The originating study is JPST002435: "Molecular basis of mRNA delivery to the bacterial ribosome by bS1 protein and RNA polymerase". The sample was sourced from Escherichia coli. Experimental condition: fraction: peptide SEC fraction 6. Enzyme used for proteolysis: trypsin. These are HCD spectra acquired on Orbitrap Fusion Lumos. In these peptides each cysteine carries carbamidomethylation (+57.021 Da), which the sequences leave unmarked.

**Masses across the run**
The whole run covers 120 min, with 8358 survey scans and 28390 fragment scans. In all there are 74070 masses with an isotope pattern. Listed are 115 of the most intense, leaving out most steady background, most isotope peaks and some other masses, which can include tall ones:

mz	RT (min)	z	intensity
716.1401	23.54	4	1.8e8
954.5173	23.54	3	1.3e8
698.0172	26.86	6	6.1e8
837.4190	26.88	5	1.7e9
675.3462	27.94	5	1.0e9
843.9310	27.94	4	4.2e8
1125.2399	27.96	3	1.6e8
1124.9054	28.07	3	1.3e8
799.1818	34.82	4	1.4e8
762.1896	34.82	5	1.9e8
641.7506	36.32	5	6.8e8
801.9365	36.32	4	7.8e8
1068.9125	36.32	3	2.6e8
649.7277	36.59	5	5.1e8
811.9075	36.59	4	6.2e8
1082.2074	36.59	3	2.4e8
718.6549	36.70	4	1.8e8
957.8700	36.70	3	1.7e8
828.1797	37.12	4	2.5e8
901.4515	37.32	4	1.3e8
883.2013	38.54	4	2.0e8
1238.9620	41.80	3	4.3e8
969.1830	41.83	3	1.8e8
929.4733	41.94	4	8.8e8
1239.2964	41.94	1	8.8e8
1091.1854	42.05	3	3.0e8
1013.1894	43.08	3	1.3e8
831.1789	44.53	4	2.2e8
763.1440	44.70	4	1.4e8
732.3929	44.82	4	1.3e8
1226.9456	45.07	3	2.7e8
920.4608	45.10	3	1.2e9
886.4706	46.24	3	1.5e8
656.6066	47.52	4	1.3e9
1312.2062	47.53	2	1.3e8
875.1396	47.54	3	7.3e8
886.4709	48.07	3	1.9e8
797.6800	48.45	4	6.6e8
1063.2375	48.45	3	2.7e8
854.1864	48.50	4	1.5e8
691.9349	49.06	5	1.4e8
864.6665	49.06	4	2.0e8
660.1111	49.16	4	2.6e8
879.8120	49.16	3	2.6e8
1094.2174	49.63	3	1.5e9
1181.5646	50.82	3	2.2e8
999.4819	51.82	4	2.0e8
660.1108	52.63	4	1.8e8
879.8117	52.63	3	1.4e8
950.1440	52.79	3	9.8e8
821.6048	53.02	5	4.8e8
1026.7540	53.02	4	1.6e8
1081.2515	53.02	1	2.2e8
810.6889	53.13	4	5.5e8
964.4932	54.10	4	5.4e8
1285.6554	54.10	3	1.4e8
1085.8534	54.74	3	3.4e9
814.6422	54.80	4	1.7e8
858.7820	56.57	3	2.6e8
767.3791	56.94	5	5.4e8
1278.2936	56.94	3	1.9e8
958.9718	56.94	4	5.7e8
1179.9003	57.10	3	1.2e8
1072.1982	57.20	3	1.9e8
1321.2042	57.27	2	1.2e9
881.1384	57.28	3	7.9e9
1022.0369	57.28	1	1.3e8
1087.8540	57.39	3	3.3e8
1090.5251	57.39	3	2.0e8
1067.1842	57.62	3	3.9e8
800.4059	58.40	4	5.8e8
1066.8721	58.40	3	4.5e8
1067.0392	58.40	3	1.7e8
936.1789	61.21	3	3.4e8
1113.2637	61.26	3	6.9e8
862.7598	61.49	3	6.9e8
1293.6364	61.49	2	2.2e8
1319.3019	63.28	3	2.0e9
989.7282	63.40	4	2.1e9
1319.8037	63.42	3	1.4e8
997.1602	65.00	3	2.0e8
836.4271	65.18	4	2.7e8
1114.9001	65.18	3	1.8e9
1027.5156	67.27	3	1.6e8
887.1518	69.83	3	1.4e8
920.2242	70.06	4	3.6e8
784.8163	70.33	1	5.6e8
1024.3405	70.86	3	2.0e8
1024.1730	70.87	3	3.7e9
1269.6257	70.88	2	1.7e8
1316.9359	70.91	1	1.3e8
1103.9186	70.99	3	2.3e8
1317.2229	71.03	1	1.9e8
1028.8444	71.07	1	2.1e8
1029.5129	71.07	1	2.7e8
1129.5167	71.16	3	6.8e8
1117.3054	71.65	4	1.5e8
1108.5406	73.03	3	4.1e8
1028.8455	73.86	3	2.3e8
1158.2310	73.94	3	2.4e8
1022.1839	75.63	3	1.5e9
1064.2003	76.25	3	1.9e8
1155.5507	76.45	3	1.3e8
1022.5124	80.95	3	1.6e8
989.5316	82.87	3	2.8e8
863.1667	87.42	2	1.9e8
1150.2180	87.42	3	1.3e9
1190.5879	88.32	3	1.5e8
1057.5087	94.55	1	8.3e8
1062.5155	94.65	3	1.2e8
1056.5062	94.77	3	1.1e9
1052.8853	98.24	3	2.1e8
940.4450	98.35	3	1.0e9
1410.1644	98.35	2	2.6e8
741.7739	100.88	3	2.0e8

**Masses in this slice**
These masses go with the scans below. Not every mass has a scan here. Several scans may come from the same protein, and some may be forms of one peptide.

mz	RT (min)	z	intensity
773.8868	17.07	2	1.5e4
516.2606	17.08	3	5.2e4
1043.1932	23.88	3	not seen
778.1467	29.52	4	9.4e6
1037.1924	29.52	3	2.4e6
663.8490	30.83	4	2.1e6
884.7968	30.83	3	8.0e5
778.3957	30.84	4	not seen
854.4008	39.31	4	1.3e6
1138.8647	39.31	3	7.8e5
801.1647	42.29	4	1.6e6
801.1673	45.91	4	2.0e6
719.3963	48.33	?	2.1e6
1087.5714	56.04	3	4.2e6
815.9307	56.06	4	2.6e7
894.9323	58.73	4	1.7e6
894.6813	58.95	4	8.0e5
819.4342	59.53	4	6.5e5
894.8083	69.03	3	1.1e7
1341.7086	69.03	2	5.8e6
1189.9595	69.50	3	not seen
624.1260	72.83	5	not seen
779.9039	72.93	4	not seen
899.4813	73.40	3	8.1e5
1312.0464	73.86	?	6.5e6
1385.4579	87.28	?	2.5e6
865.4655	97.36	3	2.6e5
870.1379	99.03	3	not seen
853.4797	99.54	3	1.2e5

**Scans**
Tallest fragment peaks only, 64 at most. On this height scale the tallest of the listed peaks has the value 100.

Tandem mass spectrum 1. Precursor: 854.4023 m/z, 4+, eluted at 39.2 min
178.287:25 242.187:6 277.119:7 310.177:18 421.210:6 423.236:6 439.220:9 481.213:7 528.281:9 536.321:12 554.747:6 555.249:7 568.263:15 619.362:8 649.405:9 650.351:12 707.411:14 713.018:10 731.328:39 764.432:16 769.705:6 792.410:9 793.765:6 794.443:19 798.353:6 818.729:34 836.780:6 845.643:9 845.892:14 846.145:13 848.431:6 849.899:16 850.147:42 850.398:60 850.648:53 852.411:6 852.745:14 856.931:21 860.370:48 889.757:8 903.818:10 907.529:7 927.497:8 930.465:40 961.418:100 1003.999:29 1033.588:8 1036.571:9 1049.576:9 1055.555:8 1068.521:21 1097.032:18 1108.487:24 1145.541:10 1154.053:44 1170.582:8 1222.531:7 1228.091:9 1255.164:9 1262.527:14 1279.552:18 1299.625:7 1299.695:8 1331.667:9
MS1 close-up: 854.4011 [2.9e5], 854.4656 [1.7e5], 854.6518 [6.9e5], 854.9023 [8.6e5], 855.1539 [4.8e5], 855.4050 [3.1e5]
Interpreted peaks:
310.177,y2
439.220,y3
568.263,y4
731.328,y5
860.370,y6
961.418,y7
481.213,y7^2+
1108.487,y8
554.747,y8^2+
1222.531,y9
1279.552,y10
423.236,b4
536.321,b5
649.405,b6
764.432,b7
927.497,b8
1055.555,b9
528.281,b9^2+
1170.582,b10
1299.625,b11
792.410,b14^2+
856.931,b15^2+
930.465,b16^2+
1003.999,b17^2+
1068.521,b18^2+
1097.032,b19^2+
1154.053,b20^2+
769.705,b20^3+
818.729,b21^3+
852.411,b22^3+
421.210,y3-18
1262.527,y10-17
1145.541,b20-17^2+
849.899,precursor-18^4+
850.147,precursor-17^4+
277.119,internal-EF
555.249,y8^2+ isotope
850.398,precursor-17^4+ isotope
850.648,precursor-17^4+ 2nd isotope
852.745,b22^3+ isotope
Interpretation: IATHILDYQDEGKVEFFEGNFTEYEEYK (prob. 99%)
Protein: Energy-dependent translational throttle protein EttA (ettA, P0A9W4)

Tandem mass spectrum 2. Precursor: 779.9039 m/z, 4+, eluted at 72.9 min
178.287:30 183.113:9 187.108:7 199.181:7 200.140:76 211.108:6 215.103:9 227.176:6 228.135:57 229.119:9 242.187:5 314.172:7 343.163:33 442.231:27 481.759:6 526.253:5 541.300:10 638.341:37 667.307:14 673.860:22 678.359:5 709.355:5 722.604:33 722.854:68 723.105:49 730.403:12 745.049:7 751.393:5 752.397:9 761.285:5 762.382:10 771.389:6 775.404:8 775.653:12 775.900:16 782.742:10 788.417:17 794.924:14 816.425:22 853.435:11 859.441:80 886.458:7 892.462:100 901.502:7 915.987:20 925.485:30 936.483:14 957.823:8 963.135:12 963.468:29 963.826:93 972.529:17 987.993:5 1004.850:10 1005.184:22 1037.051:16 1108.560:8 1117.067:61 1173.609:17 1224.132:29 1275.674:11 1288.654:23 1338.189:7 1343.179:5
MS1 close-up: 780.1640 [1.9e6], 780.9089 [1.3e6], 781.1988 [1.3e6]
Interpreted peaks:
936.483,y8
1275.674,y11
638.341,y11^2+
673.860,y12^2+
730.403,y13^2+
794.924,y14^2+
859.441,y15^2+
915.987,y16^2+
972.529,y17^2+
1037.051,y18^2+
1117.067,y19^2+
745.049,y19^3+
1173.609,y20^2+
782.742,y20^3+
1224.132,y21^2+
816.425,y21^3+
1288.654,y22^2+
1338.189,y23^2+
892.462,y23^3+
925.485,y24^3+
963.826,y25^3+
751.393,y26^4+
228.135,b2
343.163,b3
442.231,b4
541.300,b5
771.389,b7
1108.560,y19-17^2+
211.108,b2-17
200.140,a2
775.404,precursor-18^4+
775.653,precursor-17^4+
187.108,internal-DV-28
199.181,internal-LL-28
215.103,internal-DV
227.176,internal-LL
229.119,internal-LD
314.172,internal-DVV
775.900,precursor-17^4+ isotope
Interpretation: NLDVVETICELLEELAPNKPHGVAHYR (prob. 99%)
Protein: dTDP-glucose 4,6-dehydratase 2 (rffG, P27830)

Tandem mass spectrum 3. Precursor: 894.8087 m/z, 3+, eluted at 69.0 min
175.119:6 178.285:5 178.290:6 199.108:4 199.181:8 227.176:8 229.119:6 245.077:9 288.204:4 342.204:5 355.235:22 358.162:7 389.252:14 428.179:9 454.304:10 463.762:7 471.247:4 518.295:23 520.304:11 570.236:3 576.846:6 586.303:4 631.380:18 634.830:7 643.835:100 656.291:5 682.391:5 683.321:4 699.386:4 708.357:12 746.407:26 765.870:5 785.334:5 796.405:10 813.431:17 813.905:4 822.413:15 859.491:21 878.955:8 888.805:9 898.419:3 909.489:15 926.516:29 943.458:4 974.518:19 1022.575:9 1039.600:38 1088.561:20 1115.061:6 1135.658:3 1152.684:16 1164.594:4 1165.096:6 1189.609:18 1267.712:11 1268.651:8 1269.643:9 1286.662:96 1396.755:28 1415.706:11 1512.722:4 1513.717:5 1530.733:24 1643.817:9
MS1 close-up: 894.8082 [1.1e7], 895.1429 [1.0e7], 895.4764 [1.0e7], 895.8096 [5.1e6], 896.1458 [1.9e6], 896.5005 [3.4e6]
Interpreted peaks:
175.119,y1
288.204,y2
389.252,y3
518.295,y4
631.380,y5
746.407,y6
859.491,y7
974.518,y8
1088.561,y9
1189.609,y10
1286.662,y11
643.835,y11^2+
1415.706,y12
708.357,y12^2+
1530.733,y13
765.870,y13^2+
1643.817,y14
822.413,y14^2+
878.955,y15^2+
1115.061,y20^2+
1164.594,y21^2+
227.176,b2
355.235,b3
454.304,b4
682.391,b7
813.431,b8
926.516,b9
1039.600,b10
1152.684,b11
1267.712,b12
1396.755,b13
586.303,y10-18^2+
1268.651,y11-18
1269.643,y11-17
634.830,y11-18^2+
1512.722,y13-18
1513.717,y13-17
813.905,y14-17^2+
796.405,b8-17
909.489,b9-17
1022.575,b10-17
1135.658,b11-17
199.181,a2
888.805,precursor-18^3+
199.108,internal-PT
229.119,internal-LD
245.077,internal-DE
342.204,internal-LLD
358.162,internal-LDE
428.179,internal-PTND
471.247,internal-LLDE
656.291,internal-PTNDLD
1165.096,y21^2+ isotope
Interpretation: LLQVGGNMLLLDEPTNDLDIETLR (prob. 99%)
Protein: Energy-dependent translational throttle protein EttA (ettA, P0A9W4)

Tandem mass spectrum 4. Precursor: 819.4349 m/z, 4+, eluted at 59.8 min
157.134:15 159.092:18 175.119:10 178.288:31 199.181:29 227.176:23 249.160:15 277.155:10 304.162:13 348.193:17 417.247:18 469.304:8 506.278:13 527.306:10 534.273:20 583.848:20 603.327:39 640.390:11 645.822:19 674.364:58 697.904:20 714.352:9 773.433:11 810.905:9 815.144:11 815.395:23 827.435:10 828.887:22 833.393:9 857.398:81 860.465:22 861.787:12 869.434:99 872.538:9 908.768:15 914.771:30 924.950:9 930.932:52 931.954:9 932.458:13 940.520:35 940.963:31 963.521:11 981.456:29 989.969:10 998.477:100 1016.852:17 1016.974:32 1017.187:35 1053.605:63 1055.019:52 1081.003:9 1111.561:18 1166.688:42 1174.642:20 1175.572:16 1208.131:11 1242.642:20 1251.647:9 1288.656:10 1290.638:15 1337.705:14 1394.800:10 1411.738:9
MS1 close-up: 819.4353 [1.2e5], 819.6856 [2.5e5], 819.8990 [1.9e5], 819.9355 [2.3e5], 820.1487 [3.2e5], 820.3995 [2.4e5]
Interpreted peaks:
175.119,y1
304.162,y2
417.247,y3
603.327,y4
674.364,y5
773.433,y6
860.465,y7
1175.572,y10
1288.656,y11
869.434,y15^2+
940.963,y16^2+
998.477,y17^2+
1055.019,y18^2+
1111.561,y19^2+
1016.852,y26^3+
227.176,b2
469.304,b4
940.520,b8
1053.605,b9
527.306,b9^2+
1166.688,b10
583.848,b10^2+
640.390,b11^2+
1394.800,b12
697.904,b12^2+
1208.131,b21^2+
1251.647,b22^2+
931.954,y16-18^2+
932.458,y16-17^2+
989.969,y17-17^2+
1242.642,b22-18^2+
199.181,a2
159.092,immonium W
1017.187,y26^3+ isotope
Interpretation: LLLEKPDMLLLDE(me)PTNHLDAESVAWLER (prob. 90%)
Protein: Energy-dependent translational throttle protein EttA (ettA, P0A9W4)

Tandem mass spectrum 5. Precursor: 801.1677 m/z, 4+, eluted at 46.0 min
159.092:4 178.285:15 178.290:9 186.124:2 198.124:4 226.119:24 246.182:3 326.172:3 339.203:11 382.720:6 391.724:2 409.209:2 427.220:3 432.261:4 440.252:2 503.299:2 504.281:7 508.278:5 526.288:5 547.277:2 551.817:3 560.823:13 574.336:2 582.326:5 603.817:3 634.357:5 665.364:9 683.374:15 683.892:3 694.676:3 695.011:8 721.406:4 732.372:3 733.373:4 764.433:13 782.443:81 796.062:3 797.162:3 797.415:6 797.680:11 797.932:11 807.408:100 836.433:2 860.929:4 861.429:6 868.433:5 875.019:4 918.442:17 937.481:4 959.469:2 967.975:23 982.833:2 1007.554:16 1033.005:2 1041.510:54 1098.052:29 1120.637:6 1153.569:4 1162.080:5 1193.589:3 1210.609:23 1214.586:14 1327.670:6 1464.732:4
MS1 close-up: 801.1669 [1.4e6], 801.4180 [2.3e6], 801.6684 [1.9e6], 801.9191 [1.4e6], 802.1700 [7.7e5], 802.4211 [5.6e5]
Interpreted peaks:
246.182,y2
432.261,y3
503.299,y4
574.336,y5
721.406,y6
836.433,y7
937.481,y8
1214.586,y11
1327.670,y12
1464.732,y13
860.929,y15^2+
918.442,y16^2+
967.975,y17^2+
1041.510,y18^2+
694.676,y18^3+
1098.052,y19^2+
732.372,y19^3+
1162.080,y20^2+
1210.609,y21^2+
807.408,y21^3+
582.326,b6
683.374,b7
782.443,b8
391.724,b8^2+
440.252,b9^2+
1007.554,b10
504.281,b10^2+
1120.637,b11
560.823,b11^2+
634.357,b12^2+
683.892,b13^2+
959.469,y17-17^2+
1033.005,y18-17^2+
1153.569,y20-17^2+
665.364,b7-18
764.433,b8-18
382.720,b8-18^2+
551.817,b11-18^2+
186.124,internal-GK
198.124,internal-PQ-28
226.119,internal-PQ
326.172,internal-PVE
339.203,internal-PQI
427.220,internal-PVET
526.288,internal-PVETV
159.092,immonium W
695.011,y18^3+ isotope
861.429,y15^2+ isotope
Interpretation: AGKPVETVPQIFVDQQHIGGYTDFAAWVK (prob. 99%)
Protein: Glutaredoxin 1 (grxA, P68688)

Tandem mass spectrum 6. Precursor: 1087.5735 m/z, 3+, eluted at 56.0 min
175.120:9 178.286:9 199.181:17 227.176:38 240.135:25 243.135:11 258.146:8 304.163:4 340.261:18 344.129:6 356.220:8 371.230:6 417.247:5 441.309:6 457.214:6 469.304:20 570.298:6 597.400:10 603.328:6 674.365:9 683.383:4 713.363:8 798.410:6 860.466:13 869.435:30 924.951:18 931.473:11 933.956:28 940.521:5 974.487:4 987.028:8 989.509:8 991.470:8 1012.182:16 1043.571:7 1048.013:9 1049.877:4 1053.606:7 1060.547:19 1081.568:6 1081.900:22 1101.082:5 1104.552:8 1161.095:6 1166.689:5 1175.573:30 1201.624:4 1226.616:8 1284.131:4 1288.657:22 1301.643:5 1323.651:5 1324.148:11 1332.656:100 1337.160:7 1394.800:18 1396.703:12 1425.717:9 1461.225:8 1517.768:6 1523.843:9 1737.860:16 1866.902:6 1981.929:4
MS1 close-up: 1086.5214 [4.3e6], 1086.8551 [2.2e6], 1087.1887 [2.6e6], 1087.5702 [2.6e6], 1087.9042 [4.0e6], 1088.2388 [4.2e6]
Relative to scan 4, this peptide measures about 14.01 Da lighter. Recurring here: that scan's y2, y3, y4, y5, y7, y10, y11 and y15^2+. Shifted by that mass, divided by the ion's charge: scan 4's y16^2+ to 933.956, y17^2+ to 991.470, y18^2+ to 1048.013, y19^2+ to 1104.552, y26^3+ to 1012.182.
Interpreted peaks:
175.120,y1
304.163,y2
417.247,y3
603.328,y4
674.365,y5
860.466,y7
989.509,y8
1060.547,y9
1175.573,y10
1288.657,y11
1425.717,y12
713.363,y12^2+
1737.860,y15
869.435,y15^2+
1866.902,y16
933.956,y16^2+
1981.929,y17
991.470,y17^2+
1048.013,y18^2+
1104.552,y19^2+
1161.095,y20^2+
1226.616,y21^2+
1284.131,y22^2+
1332.656,y23^2+
1396.703,y24^2+
1461.225,y25^2+
974.487,y25^3+
1517.768,y26^2+
1012.182,y26^3+
1049.877,y27^3+
227.176,b2
340.261,b3
469.304,b4
597.400,b5
940.521,b8
1053.606,b9
1166.689,b10
1394.800,b12
1523.843,b13
987.028,b17^2+
1043.571,b18^2+
1101.082,b19^2+
924.951,y16-18^2+
1323.651,y23-18^2+
1324.148,y23-17^2+
199.181,a2
441.309,a4
1081.568,precursor-18^3+
1081.900,precursor-17^3+
240.135,internal-EK-18
243.135,internal-LE
258.146,internal-EK
344.129,internal-PDM
356.220,internal-LLE
371.230,internal-LEK
457.214,internal-PDML
570.298,internal-PDMLL
683.383,internal-PDMLLL
Interpretation: LLLEKPDMLLLDEPTNHLDAESVAWLER (prob. 99%)
Protein: Energy-dependent translational throttle protein EttA (ettA, P0A9W4)

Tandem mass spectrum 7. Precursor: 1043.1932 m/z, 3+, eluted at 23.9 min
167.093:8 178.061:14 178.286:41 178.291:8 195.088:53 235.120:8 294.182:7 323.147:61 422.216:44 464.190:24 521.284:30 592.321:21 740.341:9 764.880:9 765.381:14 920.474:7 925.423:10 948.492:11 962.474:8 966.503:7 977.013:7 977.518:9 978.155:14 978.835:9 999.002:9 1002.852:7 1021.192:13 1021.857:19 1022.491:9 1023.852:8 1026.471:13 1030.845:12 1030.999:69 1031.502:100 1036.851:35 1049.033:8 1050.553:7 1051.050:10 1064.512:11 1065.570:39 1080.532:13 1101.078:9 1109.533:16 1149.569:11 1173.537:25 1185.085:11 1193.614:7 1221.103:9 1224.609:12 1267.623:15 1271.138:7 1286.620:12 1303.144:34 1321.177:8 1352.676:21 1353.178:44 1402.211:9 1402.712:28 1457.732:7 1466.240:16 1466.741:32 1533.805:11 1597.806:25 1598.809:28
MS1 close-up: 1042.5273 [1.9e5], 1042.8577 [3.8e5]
Interpreted peaks:
294.182,y2
740.341,y6
925.423,y8
1026.471,y9
1173.537,y10
1286.620,y11
1597.806,y14
1030.999,y18^2+
1080.532,y19^2+
1267.623,y23^2+
1303.144,y24^2+
1402.211,y26^2+
1466.240,y27^2+
195.088,b2
323.147,b3
422.216,b4
521.284,b5
592.321,b6
966.503,b10
1065.570,b11
764.880,b15^2+
920.474,b18^2+
977.013,b19^2+
1050.553,b20^2+
1101.078,b21^2+
1193.614,b23^2+
1352.676,b26^2+
962.474,y9-64
1109.533,y10-64
1533.805,y14-64
999.002,y18-64^2+
1022.491,y18-17^2+
1271.138,y24-64^2+
1457.732,y27-17^2+
948.492,b10-18
167.093,a2
1021.192,precursor-64^3+
1036.851,precursor-17^3+
235.120,internal-PH
464.190,internal-PHND
765.381,b15^2+ isotope
977.518,b19^2+ isotope
1031.502,y18^2+ isotope
1051.050,b20^2+ isotope
1353.178,b26^2+ isotope
1402.712,y26^2+ isotope
1466.741,y27^2+ isotope
1598.809,y14 isotope
Interpretation: GHQVVASSSLVPHNDPTLLFTNAGM(ox)NQFK with an M+2 precursor (prob. 99%)
Protein: Alanine--tRNA ligase (alaS, P00957)

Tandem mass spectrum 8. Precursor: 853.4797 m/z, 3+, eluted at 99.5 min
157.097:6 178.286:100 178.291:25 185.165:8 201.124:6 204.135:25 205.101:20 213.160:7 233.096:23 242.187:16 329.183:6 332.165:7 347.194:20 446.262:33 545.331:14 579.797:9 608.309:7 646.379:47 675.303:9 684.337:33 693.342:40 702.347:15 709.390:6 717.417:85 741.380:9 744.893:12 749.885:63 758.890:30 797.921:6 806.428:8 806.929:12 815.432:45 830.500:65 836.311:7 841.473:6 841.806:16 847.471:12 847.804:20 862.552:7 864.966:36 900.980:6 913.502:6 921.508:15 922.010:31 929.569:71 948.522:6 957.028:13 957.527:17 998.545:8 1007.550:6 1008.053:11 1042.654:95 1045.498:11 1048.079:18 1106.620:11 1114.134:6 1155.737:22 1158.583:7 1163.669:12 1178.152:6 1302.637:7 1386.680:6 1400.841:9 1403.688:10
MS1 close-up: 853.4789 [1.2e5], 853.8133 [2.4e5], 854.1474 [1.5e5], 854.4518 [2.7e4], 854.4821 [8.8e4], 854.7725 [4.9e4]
Interpreted peaks:
204.135,y2
347.194,y3
446.262,y4
545.331,y5
646.379,y6
717.417,y7
830.500,y8
929.569,y9
1042.654,y10
1155.737,y11
1400.841,y14
1114.134,y21^2+
1163.669,y22^2+
233.096,b2
332.165,b3
675.303,b6
1045.498,b9
1158.583,b10
579.797,b10^2+
608.309,b11^2+
1302.637,b12
1403.688,b13
702.347,b13^2+
758.890,b14^2+
815.432,b15^2+
864.966,b16^2+
921.508,b17^2+
957.028,b18^2+
1007.550,b19^2+
1106.620,b21^2+
1178.152,b22^2+
329.183,y3-18
693.342,b13-18^2+
749.885,b14-18^2+
806.428,b15-18^2+
948.522,b18-17^2+
998.545,b19-18^2+
1048.079,b20-18^2+
205.101,a2
847.471,precursor-18^3+
847.804,precursor-17^3+
185.165,internal-IV-28
201.124,internal-TV
213.160,internal-IV
242.187,internal-LK
806.929,b15-18^2+ isotope
922.010,b17^2+ isotope
957.527,b18^2+ isotope
1008.053,b19^2+ isotope
Interpretation: TMVDDLKNQLGSTIIVLATVVE(me)GK (prob. 90%)
Protein: Alanine--tRNA ligase (alaS, P00957)

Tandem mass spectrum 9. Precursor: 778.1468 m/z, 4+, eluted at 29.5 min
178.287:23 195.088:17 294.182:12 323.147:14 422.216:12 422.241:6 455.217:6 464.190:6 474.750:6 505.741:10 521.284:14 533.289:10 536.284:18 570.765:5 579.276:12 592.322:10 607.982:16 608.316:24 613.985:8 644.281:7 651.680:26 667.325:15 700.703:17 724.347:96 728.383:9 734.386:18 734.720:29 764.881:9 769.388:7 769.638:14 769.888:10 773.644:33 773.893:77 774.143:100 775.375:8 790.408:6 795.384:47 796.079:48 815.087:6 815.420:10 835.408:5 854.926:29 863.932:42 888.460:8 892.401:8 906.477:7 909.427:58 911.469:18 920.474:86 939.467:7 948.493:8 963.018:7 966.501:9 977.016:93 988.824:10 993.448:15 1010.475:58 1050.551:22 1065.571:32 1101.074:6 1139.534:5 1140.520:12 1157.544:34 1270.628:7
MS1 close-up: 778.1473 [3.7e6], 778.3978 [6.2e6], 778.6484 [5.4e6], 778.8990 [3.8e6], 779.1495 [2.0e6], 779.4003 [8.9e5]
Interpreted peaks:
294.182,y2
422.241,y3
536.284,y4
667.325,y5
724.347,y6
795.384,y7
909.427,y8
455.217,y8^2+
1010.475,y9
505.741,y9^2+
1157.544,y10
579.276,y10^2+
1270.628,y11
195.088,b2
323.147,b3
422.216,b4
521.284,b5
592.322,b6
966.501,b10
1065.571,b11
533.289,b11^2+
764.881,b15^2+
863.932,b17^2+
920.474,b18^2+
613.985,b18^3+
977.016,b19^2+
651.680,b19^3+
1050.551,b20^2+
700.703,b20^3+
1101.074,b21^2+
734.386,b21^3+
796.079,b23^3+
815.087,b24^3+
939.467,b27^3+
892.401,y8-17
993.448,y9-17
1139.534,y10-18
1140.520,y10-17
570.765,y10-17^2+
835.408,b9-18
948.493,b10-18
474.750,b10-18^2+
854.926,b17-18^2+
911.469,b18-18^2+
773.644,precursor-18^4+
773.893,precursor-17^4+
464.190,internal-PHND
734.720,b21^3+ isotope
774.143,precursor-17^4+ isotope
815.420,b24^3+ isotope
Interpretation: GHQVVASSSLVPHNDPTLLFTNAGMNQFK (prob. 99%)
Protein: Alanine--tRNA ligase (alaS, P00957)

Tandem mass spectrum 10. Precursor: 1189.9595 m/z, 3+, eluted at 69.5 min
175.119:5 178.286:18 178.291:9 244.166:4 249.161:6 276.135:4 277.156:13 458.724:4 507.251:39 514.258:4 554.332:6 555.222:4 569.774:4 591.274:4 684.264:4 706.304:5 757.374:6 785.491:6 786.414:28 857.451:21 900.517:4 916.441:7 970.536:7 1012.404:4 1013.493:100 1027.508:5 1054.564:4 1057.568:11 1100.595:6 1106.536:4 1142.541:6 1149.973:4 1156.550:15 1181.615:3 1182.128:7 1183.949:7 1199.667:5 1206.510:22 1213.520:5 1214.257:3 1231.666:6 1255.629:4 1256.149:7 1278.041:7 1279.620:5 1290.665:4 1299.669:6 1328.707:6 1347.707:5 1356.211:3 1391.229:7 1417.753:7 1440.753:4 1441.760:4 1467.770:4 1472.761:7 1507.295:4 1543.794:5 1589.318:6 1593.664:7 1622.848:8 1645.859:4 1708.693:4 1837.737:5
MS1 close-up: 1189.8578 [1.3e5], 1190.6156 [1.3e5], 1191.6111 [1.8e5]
Interpreted peaks:
175.119,y1
786.414,y7
857.451,y8
970.536,y9
1057.568,y10
1472.761,y14
1543.794,y15
1467.770,y28^2+
1589.318,y30^2+
1645.859,y31^2+
277.156,b2
1106.536,b10
1391.229,b26^2+
249.161,a2
1183.949,precursor-17^3+
Interpretation: YIINETSDAVVVVDKLTYAGNLMSLAPVAQSER with an M+1 precursor (prob. 90%)
Protein: dTDP-glucose 4,6-dehydratase 2 (rffG, P27830)

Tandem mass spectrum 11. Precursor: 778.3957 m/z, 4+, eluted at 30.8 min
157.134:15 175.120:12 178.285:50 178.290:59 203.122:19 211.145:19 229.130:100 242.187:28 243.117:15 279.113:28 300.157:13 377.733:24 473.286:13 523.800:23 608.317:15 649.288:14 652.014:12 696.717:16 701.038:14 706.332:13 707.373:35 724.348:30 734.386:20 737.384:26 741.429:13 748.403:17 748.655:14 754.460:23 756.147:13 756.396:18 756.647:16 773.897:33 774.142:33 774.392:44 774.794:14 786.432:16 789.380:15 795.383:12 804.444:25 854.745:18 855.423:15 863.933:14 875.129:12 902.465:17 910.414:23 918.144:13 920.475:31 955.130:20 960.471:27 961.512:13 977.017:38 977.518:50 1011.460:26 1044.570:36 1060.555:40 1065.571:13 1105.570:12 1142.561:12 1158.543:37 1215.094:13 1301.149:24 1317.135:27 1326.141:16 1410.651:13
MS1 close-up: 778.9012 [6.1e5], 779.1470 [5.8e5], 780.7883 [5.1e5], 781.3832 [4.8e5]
Relative to scan 9, this peptide measures about 1.00 Da heavier. The peaks in common include that scan's b11, b17^2+, b18^2+, b19^2+, b21^3+, y6 and y7. Moved by the same mass: scan 9's y8 to 910.414, y9 to 1011.460.
Interpreted peaks:
724.348,y6
795.383,y7
910.414,y8
1011.460,y9
1065.571,b11
707.373,b14^2+
863.933,b17^2+
920.475,b18^2+
977.017,b19^2+
734.386,b21^3+
855.423,b17-17^2+
773.897,precursor-18^4+
774.142,precursor-17^4+
774.392,precursor-17^4+ isotope
977.518,b19^2+ isotope
Interpretation: GHQVVASSSLVPHNDPTLLFTN(deam)AGMNQFK (prob. 90%)
Protein: Alanine--tRNA ligase (alaS, P00957)

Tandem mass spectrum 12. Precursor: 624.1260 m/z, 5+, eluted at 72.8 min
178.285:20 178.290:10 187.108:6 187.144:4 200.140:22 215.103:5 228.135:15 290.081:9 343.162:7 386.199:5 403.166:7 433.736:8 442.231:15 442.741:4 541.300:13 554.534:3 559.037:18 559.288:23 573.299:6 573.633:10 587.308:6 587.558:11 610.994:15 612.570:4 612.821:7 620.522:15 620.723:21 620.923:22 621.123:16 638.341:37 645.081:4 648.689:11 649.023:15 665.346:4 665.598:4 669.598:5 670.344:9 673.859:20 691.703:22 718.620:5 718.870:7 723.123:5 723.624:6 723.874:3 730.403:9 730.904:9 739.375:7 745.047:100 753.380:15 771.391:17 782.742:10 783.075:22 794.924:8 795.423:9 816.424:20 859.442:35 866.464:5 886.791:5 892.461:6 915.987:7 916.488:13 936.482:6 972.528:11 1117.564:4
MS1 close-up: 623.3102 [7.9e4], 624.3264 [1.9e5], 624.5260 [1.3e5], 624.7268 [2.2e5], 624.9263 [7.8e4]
Same neutral mass as scan 2, in a different charge state and at about the same time. Shared peaks include that scan's y14^2+, y15^2+, y16^2+, y17^2+, y19^3+, y20^3+, y21^3+ and y23^3+.
Interpreted peaks:
936.482,y8
638.341,y11^2+
673.859,y12^2+
730.403,y13^2+
794.924,y14^2+
859.442,y15^2+
573.299,y15^3+
915.987,y16^2+
610.994,y16^3+
972.528,y17^2+
648.689,y17^3+
691.703,y18^3+
745.047,y19^3+
782.742,y20^3+
816.424,y21^3+
892.461,y23^3+
228.135,b2
343.162,b3
442.231,b4
541.300,b5
670.344,b6
771.391,b7
665.346,y12-17^2+
753.380,b7-18
866.464,b8-18
200.140,a2
620.522,precursor-18^5+
620.723,precursor-17^5+
187.108,internal-DV-28
215.103,internal-DV
290.081,internal-CE
403.166,internal-ICE
573.633,y15^3+ isotope
620.923,precursor-17^5+ isotope
621.123,precursor-17^5+ 2nd isotope
649.023,y17^3+ isotope
730.904,y13^2+ isotope
783.075,y20^3+ isotope
795.423,y14^2+ isotope
916.488,y16^2+ isotope
Interpretation: NLDVVETICELLEELAPNKPHGVAHYR (prob. 99%)
Protein: dTDP-glucose 4,6-dehydratase 2 (rffG, P27830)

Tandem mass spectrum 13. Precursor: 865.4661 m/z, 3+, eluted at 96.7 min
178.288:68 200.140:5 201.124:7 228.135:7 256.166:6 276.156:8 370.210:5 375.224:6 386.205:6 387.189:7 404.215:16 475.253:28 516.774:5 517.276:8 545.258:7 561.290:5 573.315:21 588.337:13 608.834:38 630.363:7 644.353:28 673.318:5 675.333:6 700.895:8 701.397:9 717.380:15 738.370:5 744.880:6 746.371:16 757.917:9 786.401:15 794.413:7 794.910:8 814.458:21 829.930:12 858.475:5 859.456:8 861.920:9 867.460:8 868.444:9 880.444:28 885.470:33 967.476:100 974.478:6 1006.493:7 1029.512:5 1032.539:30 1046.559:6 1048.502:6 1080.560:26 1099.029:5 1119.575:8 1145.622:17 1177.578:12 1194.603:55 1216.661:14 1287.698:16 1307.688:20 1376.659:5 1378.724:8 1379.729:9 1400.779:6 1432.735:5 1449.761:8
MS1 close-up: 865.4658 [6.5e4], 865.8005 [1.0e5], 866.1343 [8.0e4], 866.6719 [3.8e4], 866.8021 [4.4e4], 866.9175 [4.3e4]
Interpreted peaks:
276.156,y2
404.215,y3
475.253,y4
588.337,y5
717.380,y6
880.444,y7
967.476,y8
1080.560,y9
1194.603,y10
1307.688,y11
1378.724,y12
1449.761,y13
201.124,b2
545.258,b5
673.318,b6
786.401,b7
885.470,b8
1032.539,b9
1145.622,b10
1216.661,b11
1287.698,b12
1400.779,b13
386.205,y3-18
387.189,y3-17
1177.578,y10-17
1432.735,y13-17
867.460,b8-18
868.444,b8-17
859.456,precursor-18^3+
200.140,internal-LN-28
228.135,internal-LN
256.166,internal-IAA
370.210,internal-AALN
1379.729,y12 isotope
Interpretation: VTNTEQLVFIAALNISYELAQEK (prob. 99%)
Protein: Cell division protein ZapA (zapA, P0ADS4)

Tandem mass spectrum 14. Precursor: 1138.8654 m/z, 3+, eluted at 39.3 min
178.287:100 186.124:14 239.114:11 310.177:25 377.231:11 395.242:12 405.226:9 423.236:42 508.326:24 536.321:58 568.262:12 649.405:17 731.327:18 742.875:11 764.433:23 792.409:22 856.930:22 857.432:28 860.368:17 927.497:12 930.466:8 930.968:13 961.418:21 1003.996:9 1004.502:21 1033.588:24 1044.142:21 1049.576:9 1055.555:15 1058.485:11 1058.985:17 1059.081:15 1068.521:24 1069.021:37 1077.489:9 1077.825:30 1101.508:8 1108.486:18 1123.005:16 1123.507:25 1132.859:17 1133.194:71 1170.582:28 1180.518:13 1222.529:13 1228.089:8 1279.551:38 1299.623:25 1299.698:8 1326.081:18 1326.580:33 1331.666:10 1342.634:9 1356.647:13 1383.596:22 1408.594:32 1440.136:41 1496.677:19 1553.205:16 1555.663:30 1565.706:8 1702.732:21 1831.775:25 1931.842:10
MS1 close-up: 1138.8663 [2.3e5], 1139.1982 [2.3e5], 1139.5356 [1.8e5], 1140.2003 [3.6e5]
The same neutral mass as scan 1, at another charge and at about the same time. The peaks in common include scan 1's y2, y4, y5, y6, y7, y8, y9 and y10.
Interpreted peaks:
310.177,y2
568.262,y4
731.327,y5
860.368,y6
961.418,y7
1108.486,y8
1222.529,y9
1279.551,y10
1408.594,y11
1555.663,y12
1702.732,y13
1831.775,y14
1058.485,y17^2+
1123.005,y18^2+
1180.518,y19^2+
1326.081,y21^2+
1383.596,y22^2+
1440.136,y23^2+
1496.677,y24^2+
1077.489,y26^3+
423.236,b4
536.321,b5
649.405,b6
764.433,b7
927.497,b8
1055.555,b9
1170.582,b10
1299.623,b11
1356.647,b12
742.875,b13^2+
792.409,b14^2+
856.930,b15^2+
930.466,b16^2+
1003.996,b17^2+
1068.521,b18^2+
1342.634,b23^2+
1553.205,b26^2+
405.226,b4-18
395.242,a4
508.326,a5
1132.859,precursor-18^3+
1133.194,precursor-17^3+
186.124,internal-GK
239.114,internal-TH
857.432,b15^2+ isotope
930.968,b16^2+ isotope
1058.985,y17^2+ isotope
1069.021,b18^2+ isotope
1077.825,y26^3+ isotope
1123.507,y18^2+ isotope
1326.580,y21^2+ isotope
Interpretation: IATHILDYQDEGKVEFFEGNFTEYEEYK (prob. 99%)
Protein: Energy-dependent translational throttle protein EttA (ettA, P0A9W4)

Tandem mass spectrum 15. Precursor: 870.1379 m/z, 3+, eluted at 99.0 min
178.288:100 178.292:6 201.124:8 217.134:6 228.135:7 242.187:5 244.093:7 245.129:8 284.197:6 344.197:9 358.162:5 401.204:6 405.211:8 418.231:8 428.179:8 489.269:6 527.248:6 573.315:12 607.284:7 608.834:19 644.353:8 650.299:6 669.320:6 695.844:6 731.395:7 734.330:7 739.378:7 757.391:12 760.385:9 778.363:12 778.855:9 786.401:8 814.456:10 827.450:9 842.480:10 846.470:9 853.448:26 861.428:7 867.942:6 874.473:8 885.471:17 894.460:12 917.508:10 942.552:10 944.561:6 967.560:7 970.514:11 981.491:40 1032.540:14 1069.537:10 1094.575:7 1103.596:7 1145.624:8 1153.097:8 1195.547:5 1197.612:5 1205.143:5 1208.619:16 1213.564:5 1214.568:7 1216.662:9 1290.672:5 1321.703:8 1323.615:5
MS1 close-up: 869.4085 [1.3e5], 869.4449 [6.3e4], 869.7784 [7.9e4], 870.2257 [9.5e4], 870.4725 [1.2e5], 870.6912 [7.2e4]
Interpreted peaks: no ion series assigned
Interpretation: unassigned

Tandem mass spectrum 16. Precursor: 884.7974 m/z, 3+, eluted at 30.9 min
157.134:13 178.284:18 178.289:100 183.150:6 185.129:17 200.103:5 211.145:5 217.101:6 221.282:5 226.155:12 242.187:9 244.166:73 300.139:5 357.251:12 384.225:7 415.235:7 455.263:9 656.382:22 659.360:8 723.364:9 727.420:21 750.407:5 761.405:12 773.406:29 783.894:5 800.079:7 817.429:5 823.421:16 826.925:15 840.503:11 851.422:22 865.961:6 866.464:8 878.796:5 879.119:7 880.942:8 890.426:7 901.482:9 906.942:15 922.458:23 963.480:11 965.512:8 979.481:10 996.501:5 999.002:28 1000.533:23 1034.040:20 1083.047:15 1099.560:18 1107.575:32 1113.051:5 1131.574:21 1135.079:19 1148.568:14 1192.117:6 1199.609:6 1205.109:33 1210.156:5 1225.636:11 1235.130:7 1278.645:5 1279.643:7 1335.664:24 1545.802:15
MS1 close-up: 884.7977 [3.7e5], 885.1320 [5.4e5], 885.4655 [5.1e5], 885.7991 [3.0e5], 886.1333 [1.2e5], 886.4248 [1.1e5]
Interpreted peaks:
244.166,y2
357.251,y3
656.382,y6
727.420,y7
840.503,y8
1000.533,y9
1131.574,y10
1278.645,y11
1335.664,y12
1545.802,y14
773.406,y14^2+
865.961,y16^2+
901.482,y17^2+
965.512,y18^2+
1034.040,y19^2+
1099.560,y20^2+
1135.079,y21^2+
185.129,b2
384.225,b4
455.263,b5
723.364,b7
851.422,b8
922.458,b9
979.481,b10
1107.575,b11
659.360,b13^2+
761.405,b15^2+
826.925,b16^2+
906.942,b17^2+
963.480,b18^2+
999.002,b19^2+
1083.047,b21^2+
1148.568,b22^2+
1205.109,b23^2+
226.155,y2-18
157.134,a2
823.421,a8
878.796,precursor-18^3+
879.119,precursor-17^3+
183.150,internal-PL-28
200.103,internal-AQ
211.145,internal-PL
300.139,internal-PAM
415.235,internal-PLGF
866.464,y16^2+ isotope
Interpretation: ALAQAMHQAGKPLGFMCIAPAMLPK (prob. 99%)
Protein: Glyoxalase ElbB (elbB, P0ABU5)

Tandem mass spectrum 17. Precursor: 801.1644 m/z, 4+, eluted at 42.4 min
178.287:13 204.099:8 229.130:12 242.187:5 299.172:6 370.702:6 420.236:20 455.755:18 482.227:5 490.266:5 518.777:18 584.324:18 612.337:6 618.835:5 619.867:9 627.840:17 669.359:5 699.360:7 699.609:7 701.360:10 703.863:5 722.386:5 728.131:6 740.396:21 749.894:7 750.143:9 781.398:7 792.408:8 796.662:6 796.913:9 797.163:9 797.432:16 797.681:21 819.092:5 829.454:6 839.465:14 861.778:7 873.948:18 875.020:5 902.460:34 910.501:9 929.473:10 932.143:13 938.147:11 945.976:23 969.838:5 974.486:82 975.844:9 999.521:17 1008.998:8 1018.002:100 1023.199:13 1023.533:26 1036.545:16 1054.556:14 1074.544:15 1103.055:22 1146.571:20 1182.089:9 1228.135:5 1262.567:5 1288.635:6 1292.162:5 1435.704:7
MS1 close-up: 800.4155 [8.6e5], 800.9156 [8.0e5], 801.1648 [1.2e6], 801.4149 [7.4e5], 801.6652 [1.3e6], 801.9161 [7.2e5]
Interpreted peaks:
701.360,y6
829.454,y7
1288.635,y11
1435.704,y12
873.948,y15^2+
902.460,y16^2+
945.976,y17^2+
974.486,y18^2+
1018.002,y19^2+
1074.544,y20^2+
1103.055,y21^2+
1146.571,y22^2+
1182.089,y23^2+
299.172,b3
612.337,b6
669.359,b7
740.396,b8
839.465,b9
910.501,b10
1054.556,b12
229.130,y4-18^2+
1008.998,y19-18^2+
482.227,b5-17
722.386,b8-18
1036.545,b12-18
796.662,precursor-18^4+
796.913,precursor-17^4+
797.163,precursor-17^4+ isotope
Interpretation: QAVAEIGAVASGISGSGPTLFALCDKPETAQR (prob. 98%)
Protein: Homoserine kinase (thrB, P00547)

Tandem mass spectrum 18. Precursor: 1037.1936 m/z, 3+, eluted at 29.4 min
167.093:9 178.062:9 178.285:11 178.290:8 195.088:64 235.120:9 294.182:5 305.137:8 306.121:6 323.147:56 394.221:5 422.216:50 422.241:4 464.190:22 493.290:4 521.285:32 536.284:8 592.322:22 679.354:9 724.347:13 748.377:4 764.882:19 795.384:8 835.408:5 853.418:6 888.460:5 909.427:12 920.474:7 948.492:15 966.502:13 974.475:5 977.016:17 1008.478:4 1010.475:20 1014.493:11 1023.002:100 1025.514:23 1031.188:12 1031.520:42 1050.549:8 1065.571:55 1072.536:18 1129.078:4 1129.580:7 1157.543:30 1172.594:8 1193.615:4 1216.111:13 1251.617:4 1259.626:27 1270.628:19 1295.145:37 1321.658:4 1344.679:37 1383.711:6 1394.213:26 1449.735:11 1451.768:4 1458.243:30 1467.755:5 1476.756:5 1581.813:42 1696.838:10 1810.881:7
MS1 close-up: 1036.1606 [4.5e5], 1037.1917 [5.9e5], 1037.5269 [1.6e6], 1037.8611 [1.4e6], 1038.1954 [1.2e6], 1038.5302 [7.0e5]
Same neutral mass as scan 9, at another charge and at about the same time. The peaks in common include that scan's y3, y4, y6, y7, y8, y9, y10 and y11.
Interpreted peaks:
294.182,y2
422.241,y3
536.284,y4
724.347,y6
795.384,y7
909.427,y8
1010.475,y9
1157.543,y10
1270.628,y11
1383.711,y12
1581.813,y14
1696.838,y15
1810.881,y16
974.475,y17^2+
1023.002,y18^2+
1072.536,y19^2+
1129.078,y20^2+
1172.594,y21^2+
1216.111,y22^2+
1259.626,y23^2+
1295.145,y24^2+
1394.213,y26^2+
1458.243,y27^2+
195.088,b2
323.147,b3
422.216,b4
521.285,b5
592.322,b6
679.354,b7
853.418,b9
966.502,b10
1065.571,b11
764.882,b15^2+
920.474,b18^2+
977.016,b19^2+
1050.549,b20^2+
1193.615,b23^2+
1344.679,b26^2+
1014.493,y18-17^2+
1449.735,y27-17^2+
305.137,b3-18
306.121,b3-17
748.377,b8-18
835.408,b9-18
948.492,b10-18
167.093,a2
394.221,a4
493.290,a5
1031.188,precursor-18^3+
1031.520,precursor-17^3+
235.120,internal-PH
464.190,internal-PHND
1129.580,y20^2+ isotope
Interpretation: GHQVVASSSLVPHNDPTLLFTNAGMNQFK (prob. 99%)
Protein: Alanine--tRNA ligase (alaS, P00957)

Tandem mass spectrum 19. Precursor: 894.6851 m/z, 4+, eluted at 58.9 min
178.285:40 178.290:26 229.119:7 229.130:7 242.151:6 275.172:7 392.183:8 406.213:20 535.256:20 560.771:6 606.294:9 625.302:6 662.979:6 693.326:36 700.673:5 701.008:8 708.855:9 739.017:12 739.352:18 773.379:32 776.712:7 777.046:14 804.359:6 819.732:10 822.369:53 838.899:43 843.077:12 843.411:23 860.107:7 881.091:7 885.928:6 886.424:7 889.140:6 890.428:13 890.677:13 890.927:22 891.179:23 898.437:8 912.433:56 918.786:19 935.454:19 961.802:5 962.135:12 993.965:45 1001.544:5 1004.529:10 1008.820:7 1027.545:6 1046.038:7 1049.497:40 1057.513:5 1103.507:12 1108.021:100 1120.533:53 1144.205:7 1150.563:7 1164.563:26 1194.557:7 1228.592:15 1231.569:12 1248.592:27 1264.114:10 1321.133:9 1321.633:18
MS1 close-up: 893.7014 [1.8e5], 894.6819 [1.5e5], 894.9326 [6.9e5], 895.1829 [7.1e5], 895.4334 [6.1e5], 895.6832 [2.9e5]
Interpreted peaks:
275.172,y2
406.213,y3
535.256,y4
606.294,y5
693.326,y6
822.369,y7
935.454,y8
1049.497,y9
1120.533,y10
560.771,y10^2+
1248.592,y11
1004.529,b9
708.855,b12^2+
773.379,b13^2+
838.899,b14^2+
912.433,b15^2+
993.965,b16^2+
662.979,b16^3+
700.673,b17^3+
1108.021,b18^2+
739.017,b18^3+
1164.563,b19^2+
776.712,b19^3+
1228.592,b20^2+
1264.114,b21^2+
843.077,b21^3+
1321.133,b22^2+
881.091,b22^3+
918.786,b23^3+
961.802,b24^3+
1057.513,b27^3+
804.359,y7-18
1103.507,y10-17
1231.569,y11-17
890.428,precursor-17^4+
229.119,internal-LD
242.151,internal-IQ
392.183,internal-YLD
701.008,b17^3+ isotope
739.352,b18^3+ isotope
777.046,b19^3+ isotope
843.411,b21^3+ isotope
890.677,precursor-17^4+ isotope
890.927,precursor-17^4+ 2nd isotope
891.179,precursor-17^4+ 3rd isotope
962.135,b24^3+ isotope
1321.633,b22^2+ isotope
Interpretation: LESRPIHGNPWEEMFYLDIQANLESAEMQK (prob. 99%)
Protein: Bifunctional chorismate mutase/prephenate dehydratase (pheA, P0A9J9)

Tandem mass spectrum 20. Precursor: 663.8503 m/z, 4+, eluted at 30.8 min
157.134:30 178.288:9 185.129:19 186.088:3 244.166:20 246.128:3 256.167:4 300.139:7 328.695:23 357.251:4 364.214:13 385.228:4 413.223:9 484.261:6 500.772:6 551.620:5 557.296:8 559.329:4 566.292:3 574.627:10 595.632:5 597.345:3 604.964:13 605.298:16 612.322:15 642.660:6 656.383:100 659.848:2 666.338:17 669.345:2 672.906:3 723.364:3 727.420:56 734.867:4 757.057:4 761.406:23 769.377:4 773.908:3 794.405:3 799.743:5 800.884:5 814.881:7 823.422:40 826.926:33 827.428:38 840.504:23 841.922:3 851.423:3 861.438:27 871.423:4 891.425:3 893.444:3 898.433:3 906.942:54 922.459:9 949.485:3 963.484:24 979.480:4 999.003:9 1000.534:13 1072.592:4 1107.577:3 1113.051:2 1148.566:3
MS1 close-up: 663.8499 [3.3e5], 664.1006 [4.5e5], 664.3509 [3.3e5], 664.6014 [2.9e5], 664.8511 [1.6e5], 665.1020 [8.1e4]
The same neutral mass as scan 16, at another charge and at about the same time. The peaks in common include scan 16's b19^2+, b22^2+, y2, y3, y6, y7, y8 and y9.
Interpreted peaks:
244.166,y2
357.251,y3
559.329,y5
656.383,y6
328.695,y6^2+
727.420,y7
364.214,y7^2+
840.504,y8
1000.534,y9
500.772,y9^2+
566.292,y10^2+
757.057,y21^3+
799.743,y22^3+
823.422,y23^3+
185.129,b2
256.167,b3
723.364,b7
851.423,b8
922.459,b9
979.480,b10
1107.577,b11
761.406,b15^2+
826.926,b16^2+
551.620,b16^3+
906.942,b17^2+
604.964,b17^3+
963.484,b18^2+
642.660,b18^3+
999.003,b19^2+
666.338,b19^3+
1148.566,b22^2+
898.433,b17-17^2+
157.134,a2
300.139,internal-PAM
413.223,internal-PAML
605.298,b17^3+ isotope
827.428,b16^2+ isotope
Interpretation: ALAQAMHQAGKPLGFMCIAPAMLPK (prob. 99%)
Protein: Glyoxalase ElbB (elbB, P0ABU5)

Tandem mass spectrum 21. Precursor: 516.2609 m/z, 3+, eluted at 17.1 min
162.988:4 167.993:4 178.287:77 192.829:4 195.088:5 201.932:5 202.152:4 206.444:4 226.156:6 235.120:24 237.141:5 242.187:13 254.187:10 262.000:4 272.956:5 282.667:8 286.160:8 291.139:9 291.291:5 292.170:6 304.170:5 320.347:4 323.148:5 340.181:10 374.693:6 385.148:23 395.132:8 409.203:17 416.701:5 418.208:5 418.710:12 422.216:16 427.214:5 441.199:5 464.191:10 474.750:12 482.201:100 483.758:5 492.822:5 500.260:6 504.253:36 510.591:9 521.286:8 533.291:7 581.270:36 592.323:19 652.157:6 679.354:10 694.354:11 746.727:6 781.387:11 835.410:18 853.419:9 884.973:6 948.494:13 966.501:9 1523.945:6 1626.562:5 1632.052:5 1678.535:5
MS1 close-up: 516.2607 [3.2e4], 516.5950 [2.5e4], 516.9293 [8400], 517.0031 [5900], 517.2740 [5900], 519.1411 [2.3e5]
Against scan 9, the neutral mass is about 1562.80 Da lighter. The peaks in common include scan 9's b2, b3, b4, b5, b6, b10 and b11^2+.
Interpreted peaks:
385.148,y3
482.201,y4
581.270,y5
291.139,y5^2+
694.354,y6
781.387,y7
195.088,b2
323.148,b3
422.216,b4
521.286,b5
592.323,b6
679.354,b7
340.181,b7^2+
853.419,b9
427.214,b9^2+
966.501,b10
483.758,b10^2+
533.291,b11^2+
464.191,y4-18
504.253,b5-17
374.693,b8-18^2+
835.410,b9-18
418.208,b9-18^2+
948.494,b10-18
474.750,b10-18^2+
235.120,internal-PH
Interpretation: GHQVVASSSLVPHND (prob. 99%)
Protein: Alanine--tRNA ligase (alaS, P00957)

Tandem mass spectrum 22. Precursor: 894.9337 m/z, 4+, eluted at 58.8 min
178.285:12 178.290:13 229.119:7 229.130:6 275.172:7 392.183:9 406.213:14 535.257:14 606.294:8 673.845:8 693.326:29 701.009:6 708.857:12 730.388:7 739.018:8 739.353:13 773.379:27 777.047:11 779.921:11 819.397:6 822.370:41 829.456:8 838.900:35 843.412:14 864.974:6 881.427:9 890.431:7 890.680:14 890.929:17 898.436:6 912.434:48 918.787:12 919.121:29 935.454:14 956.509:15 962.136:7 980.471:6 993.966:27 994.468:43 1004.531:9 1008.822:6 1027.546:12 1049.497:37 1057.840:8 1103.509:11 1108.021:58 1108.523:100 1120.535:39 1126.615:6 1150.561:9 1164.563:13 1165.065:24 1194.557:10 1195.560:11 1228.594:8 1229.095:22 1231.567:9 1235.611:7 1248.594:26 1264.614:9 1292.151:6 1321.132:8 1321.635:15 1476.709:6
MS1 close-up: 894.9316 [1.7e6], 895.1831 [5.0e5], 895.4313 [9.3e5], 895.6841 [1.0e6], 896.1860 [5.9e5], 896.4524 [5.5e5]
Interpreted peaks:
275.172,y2
406.213,y3
535.257,y4
606.294,y5
693.326,y6
822.370,y7
935.454,y8
1049.497,y9
1120.535,y10
1248.594,y11
1476.709,y13
1004.531,b9
708.857,b12^2+
773.379,b13^2+
838.900,b14^2+
912.434,b15^2+
993.966,b16^2+
1108.021,b18^2+
739.018,b18^3+
1164.563,b19^2+
1228.594,b20^2+
819.397,b20^3+
1321.132,b22^2+
918.787,b23^3+
1103.509,y10-17
1231.567,y11-17
890.431,precursor-17^4+
229.119,internal-LD
392.183,internal-YLD
739.353,b18^3+ isotope
890.680,precursor-17^4+ isotope
890.929,precursor-17^4+ 2nd isotope
919.121,b23^3+ isotope
994.468,b16^2+ isotope
1108.523,b18^2+ isotope
1165.065,b19^2+ isotope
1229.095,b20^2+ isotope
1321.635,b22^2+ isotope
Interpretation: LESRPIHGNPWEEMFYLDIQANLESAEMQK with an M+1 precursor (prob. 99%)
Protein: Bifunctional chorismate mutase/prephenate dehydratase (pheA, P0A9J9)

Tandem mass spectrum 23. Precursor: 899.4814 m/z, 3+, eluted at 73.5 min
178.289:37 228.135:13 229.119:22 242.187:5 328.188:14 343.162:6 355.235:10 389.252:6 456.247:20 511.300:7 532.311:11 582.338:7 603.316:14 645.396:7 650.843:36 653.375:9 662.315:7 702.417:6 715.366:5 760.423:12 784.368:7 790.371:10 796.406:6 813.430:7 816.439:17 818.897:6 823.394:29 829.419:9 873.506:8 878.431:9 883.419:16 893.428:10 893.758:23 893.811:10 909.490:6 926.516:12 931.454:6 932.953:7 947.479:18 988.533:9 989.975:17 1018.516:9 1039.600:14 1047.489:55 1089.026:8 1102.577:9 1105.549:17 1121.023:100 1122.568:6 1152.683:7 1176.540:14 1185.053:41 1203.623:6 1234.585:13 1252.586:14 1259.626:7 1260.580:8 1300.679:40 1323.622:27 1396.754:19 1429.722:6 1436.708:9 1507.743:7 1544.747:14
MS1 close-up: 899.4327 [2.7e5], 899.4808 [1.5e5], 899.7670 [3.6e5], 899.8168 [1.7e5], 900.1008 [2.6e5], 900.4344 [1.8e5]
Against scan 3, this peptide measures about 14.02 Da heavier. Recurring here: that scan's b3, b8, b9, b10, b11, b13 and y3. Shifted by that mass: scan 3's y4 to 532.311, y5 to 645.396, y6 to 760.423, y7 to 873.506, y8 to 988.533.
Interpreted peaks:
389.252,y3
532.311,y4
645.396,y5
760.423,y6
873.506,y7
988.533,y8
1102.577,y9
1203.623,y10
1300.679,y11
650.843,y11^2+
1429.722,y12
715.366,y12^2+
1544.747,y13
829.419,y14^2+
355.235,b3
813.430,b8
926.516,b9
1039.600,b10
1152.683,b11
1396.754,b13
796.406,b8-17
909.490,b9-17
893.811,precursor-17^3+
343.162,internal-NDL
Interpretation: LLQVGGNMLLLDEPTNDLDIE(me)TLR (prob. 90%)
Protein: Energy-dependent translational throttle protein EttA (ettA, P0A9W4)

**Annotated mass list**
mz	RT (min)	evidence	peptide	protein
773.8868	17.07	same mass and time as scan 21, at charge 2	GHQVVASSSLVPHND	alaS
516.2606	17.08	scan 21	GHQVVASSSLVPHND	alaS
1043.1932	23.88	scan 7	GHQVVASSSLVPHNDPTLLFTNAGM(ox)NQFK with an M+2 precursor	alaS
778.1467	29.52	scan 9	GHQVVASSSLVPHNDPTLLFTNAGMNQFK	alaS
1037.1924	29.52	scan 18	GHQVVASSSLVPHNDPTLLFTNAGMNQFK	alaS
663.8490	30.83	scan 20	ALAQAMHQAGKPLGFMCIAPAMLPK	elbB
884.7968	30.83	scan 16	ALAQAMHQAGKPLGFMCIAPAMLPK	elbB
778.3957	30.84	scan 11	GHQVVASSSLVPHNDPTLLFTN(deam)AGMNQFK	alaS
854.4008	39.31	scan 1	IATHILDYQDEGKVEFFEGNFTEYEEYK	ettA
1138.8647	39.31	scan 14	IATHILDYQDEGKVEFFEGNFTEYEEYK	ettA
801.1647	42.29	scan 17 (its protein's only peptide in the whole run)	QAVAEIGAVASGISGSGPTLFALCDKPETAQR	thrB (rests on one peptide)
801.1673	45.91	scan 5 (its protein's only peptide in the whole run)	AGKPVETVPQIFVDQQHIGGYTDFAAWVK	grxA (rests on one peptide)
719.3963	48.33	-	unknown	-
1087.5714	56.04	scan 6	LLLEKPDMLLLDEPTNHLDAESVAWLER	ettA
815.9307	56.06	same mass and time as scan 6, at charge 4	LLLEKPDMLLLDEPTNHLDAESVAWLER	ettA
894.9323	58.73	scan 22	LESRPIHGNPWEEMFYLDIQANLESAEMQK with an M+1 precursor	pheA
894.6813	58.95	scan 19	LESRPIHGNPWEEMFYLDIQANLESAEMQK	pheA
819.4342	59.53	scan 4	LLLEKPDMLLLDE(me)PTNHLDAESVAWLER	ettA
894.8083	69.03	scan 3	LLQVGGNMLLLDEPTNDLDIETLR	ettA
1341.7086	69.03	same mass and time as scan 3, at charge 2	LLQVGGNMLLLDEPTNDLDIETLR	ettA
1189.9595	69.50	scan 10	YIINETSDAVVVVDKLTYAGNLMSLAPVAQSER with an M+1 precursor	rffG
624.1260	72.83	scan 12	NLDVVETICELLEELAPNKPHGVAHYR	rffG
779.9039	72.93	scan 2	NLDVVETICELLEELAPNKPHGVAHYR	rffG
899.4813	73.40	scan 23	LLQVGGNMLLLDEPTNDLDIE(me)TLR	ettA
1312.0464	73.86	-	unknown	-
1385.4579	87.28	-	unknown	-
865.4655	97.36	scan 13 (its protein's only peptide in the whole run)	VTNTEQLVFIAALNISYELAQEK	zapA (rests on one peptide)
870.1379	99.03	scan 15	unknown	-
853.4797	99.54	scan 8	TMVDDLKNQLGSTIIVLATVVE(me)GK	alaS

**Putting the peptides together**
- Scans 1, 3, 4, 6, 14 and 23: 3 peptides of Energy-dependent translational throttle protein EttA (ettA, P0A9W4). These scans cover residues 176-203, 458-481 and 507-534 of its 555 residues.
- Scans 2, 10 and 12: 2 peptides of dTDP-glucose 4,6-dehydratase 2 (rffG, P27830). These scans cover residues 20-52 and 259-285 of its 355 residues.
- Scans 7, 8, 9, 11, 18 and 21: 3 peptides of Alanine--tRNA ligase (alaS, P00957). These scans cover residues 20-48 and 788-811 of its 876 residues.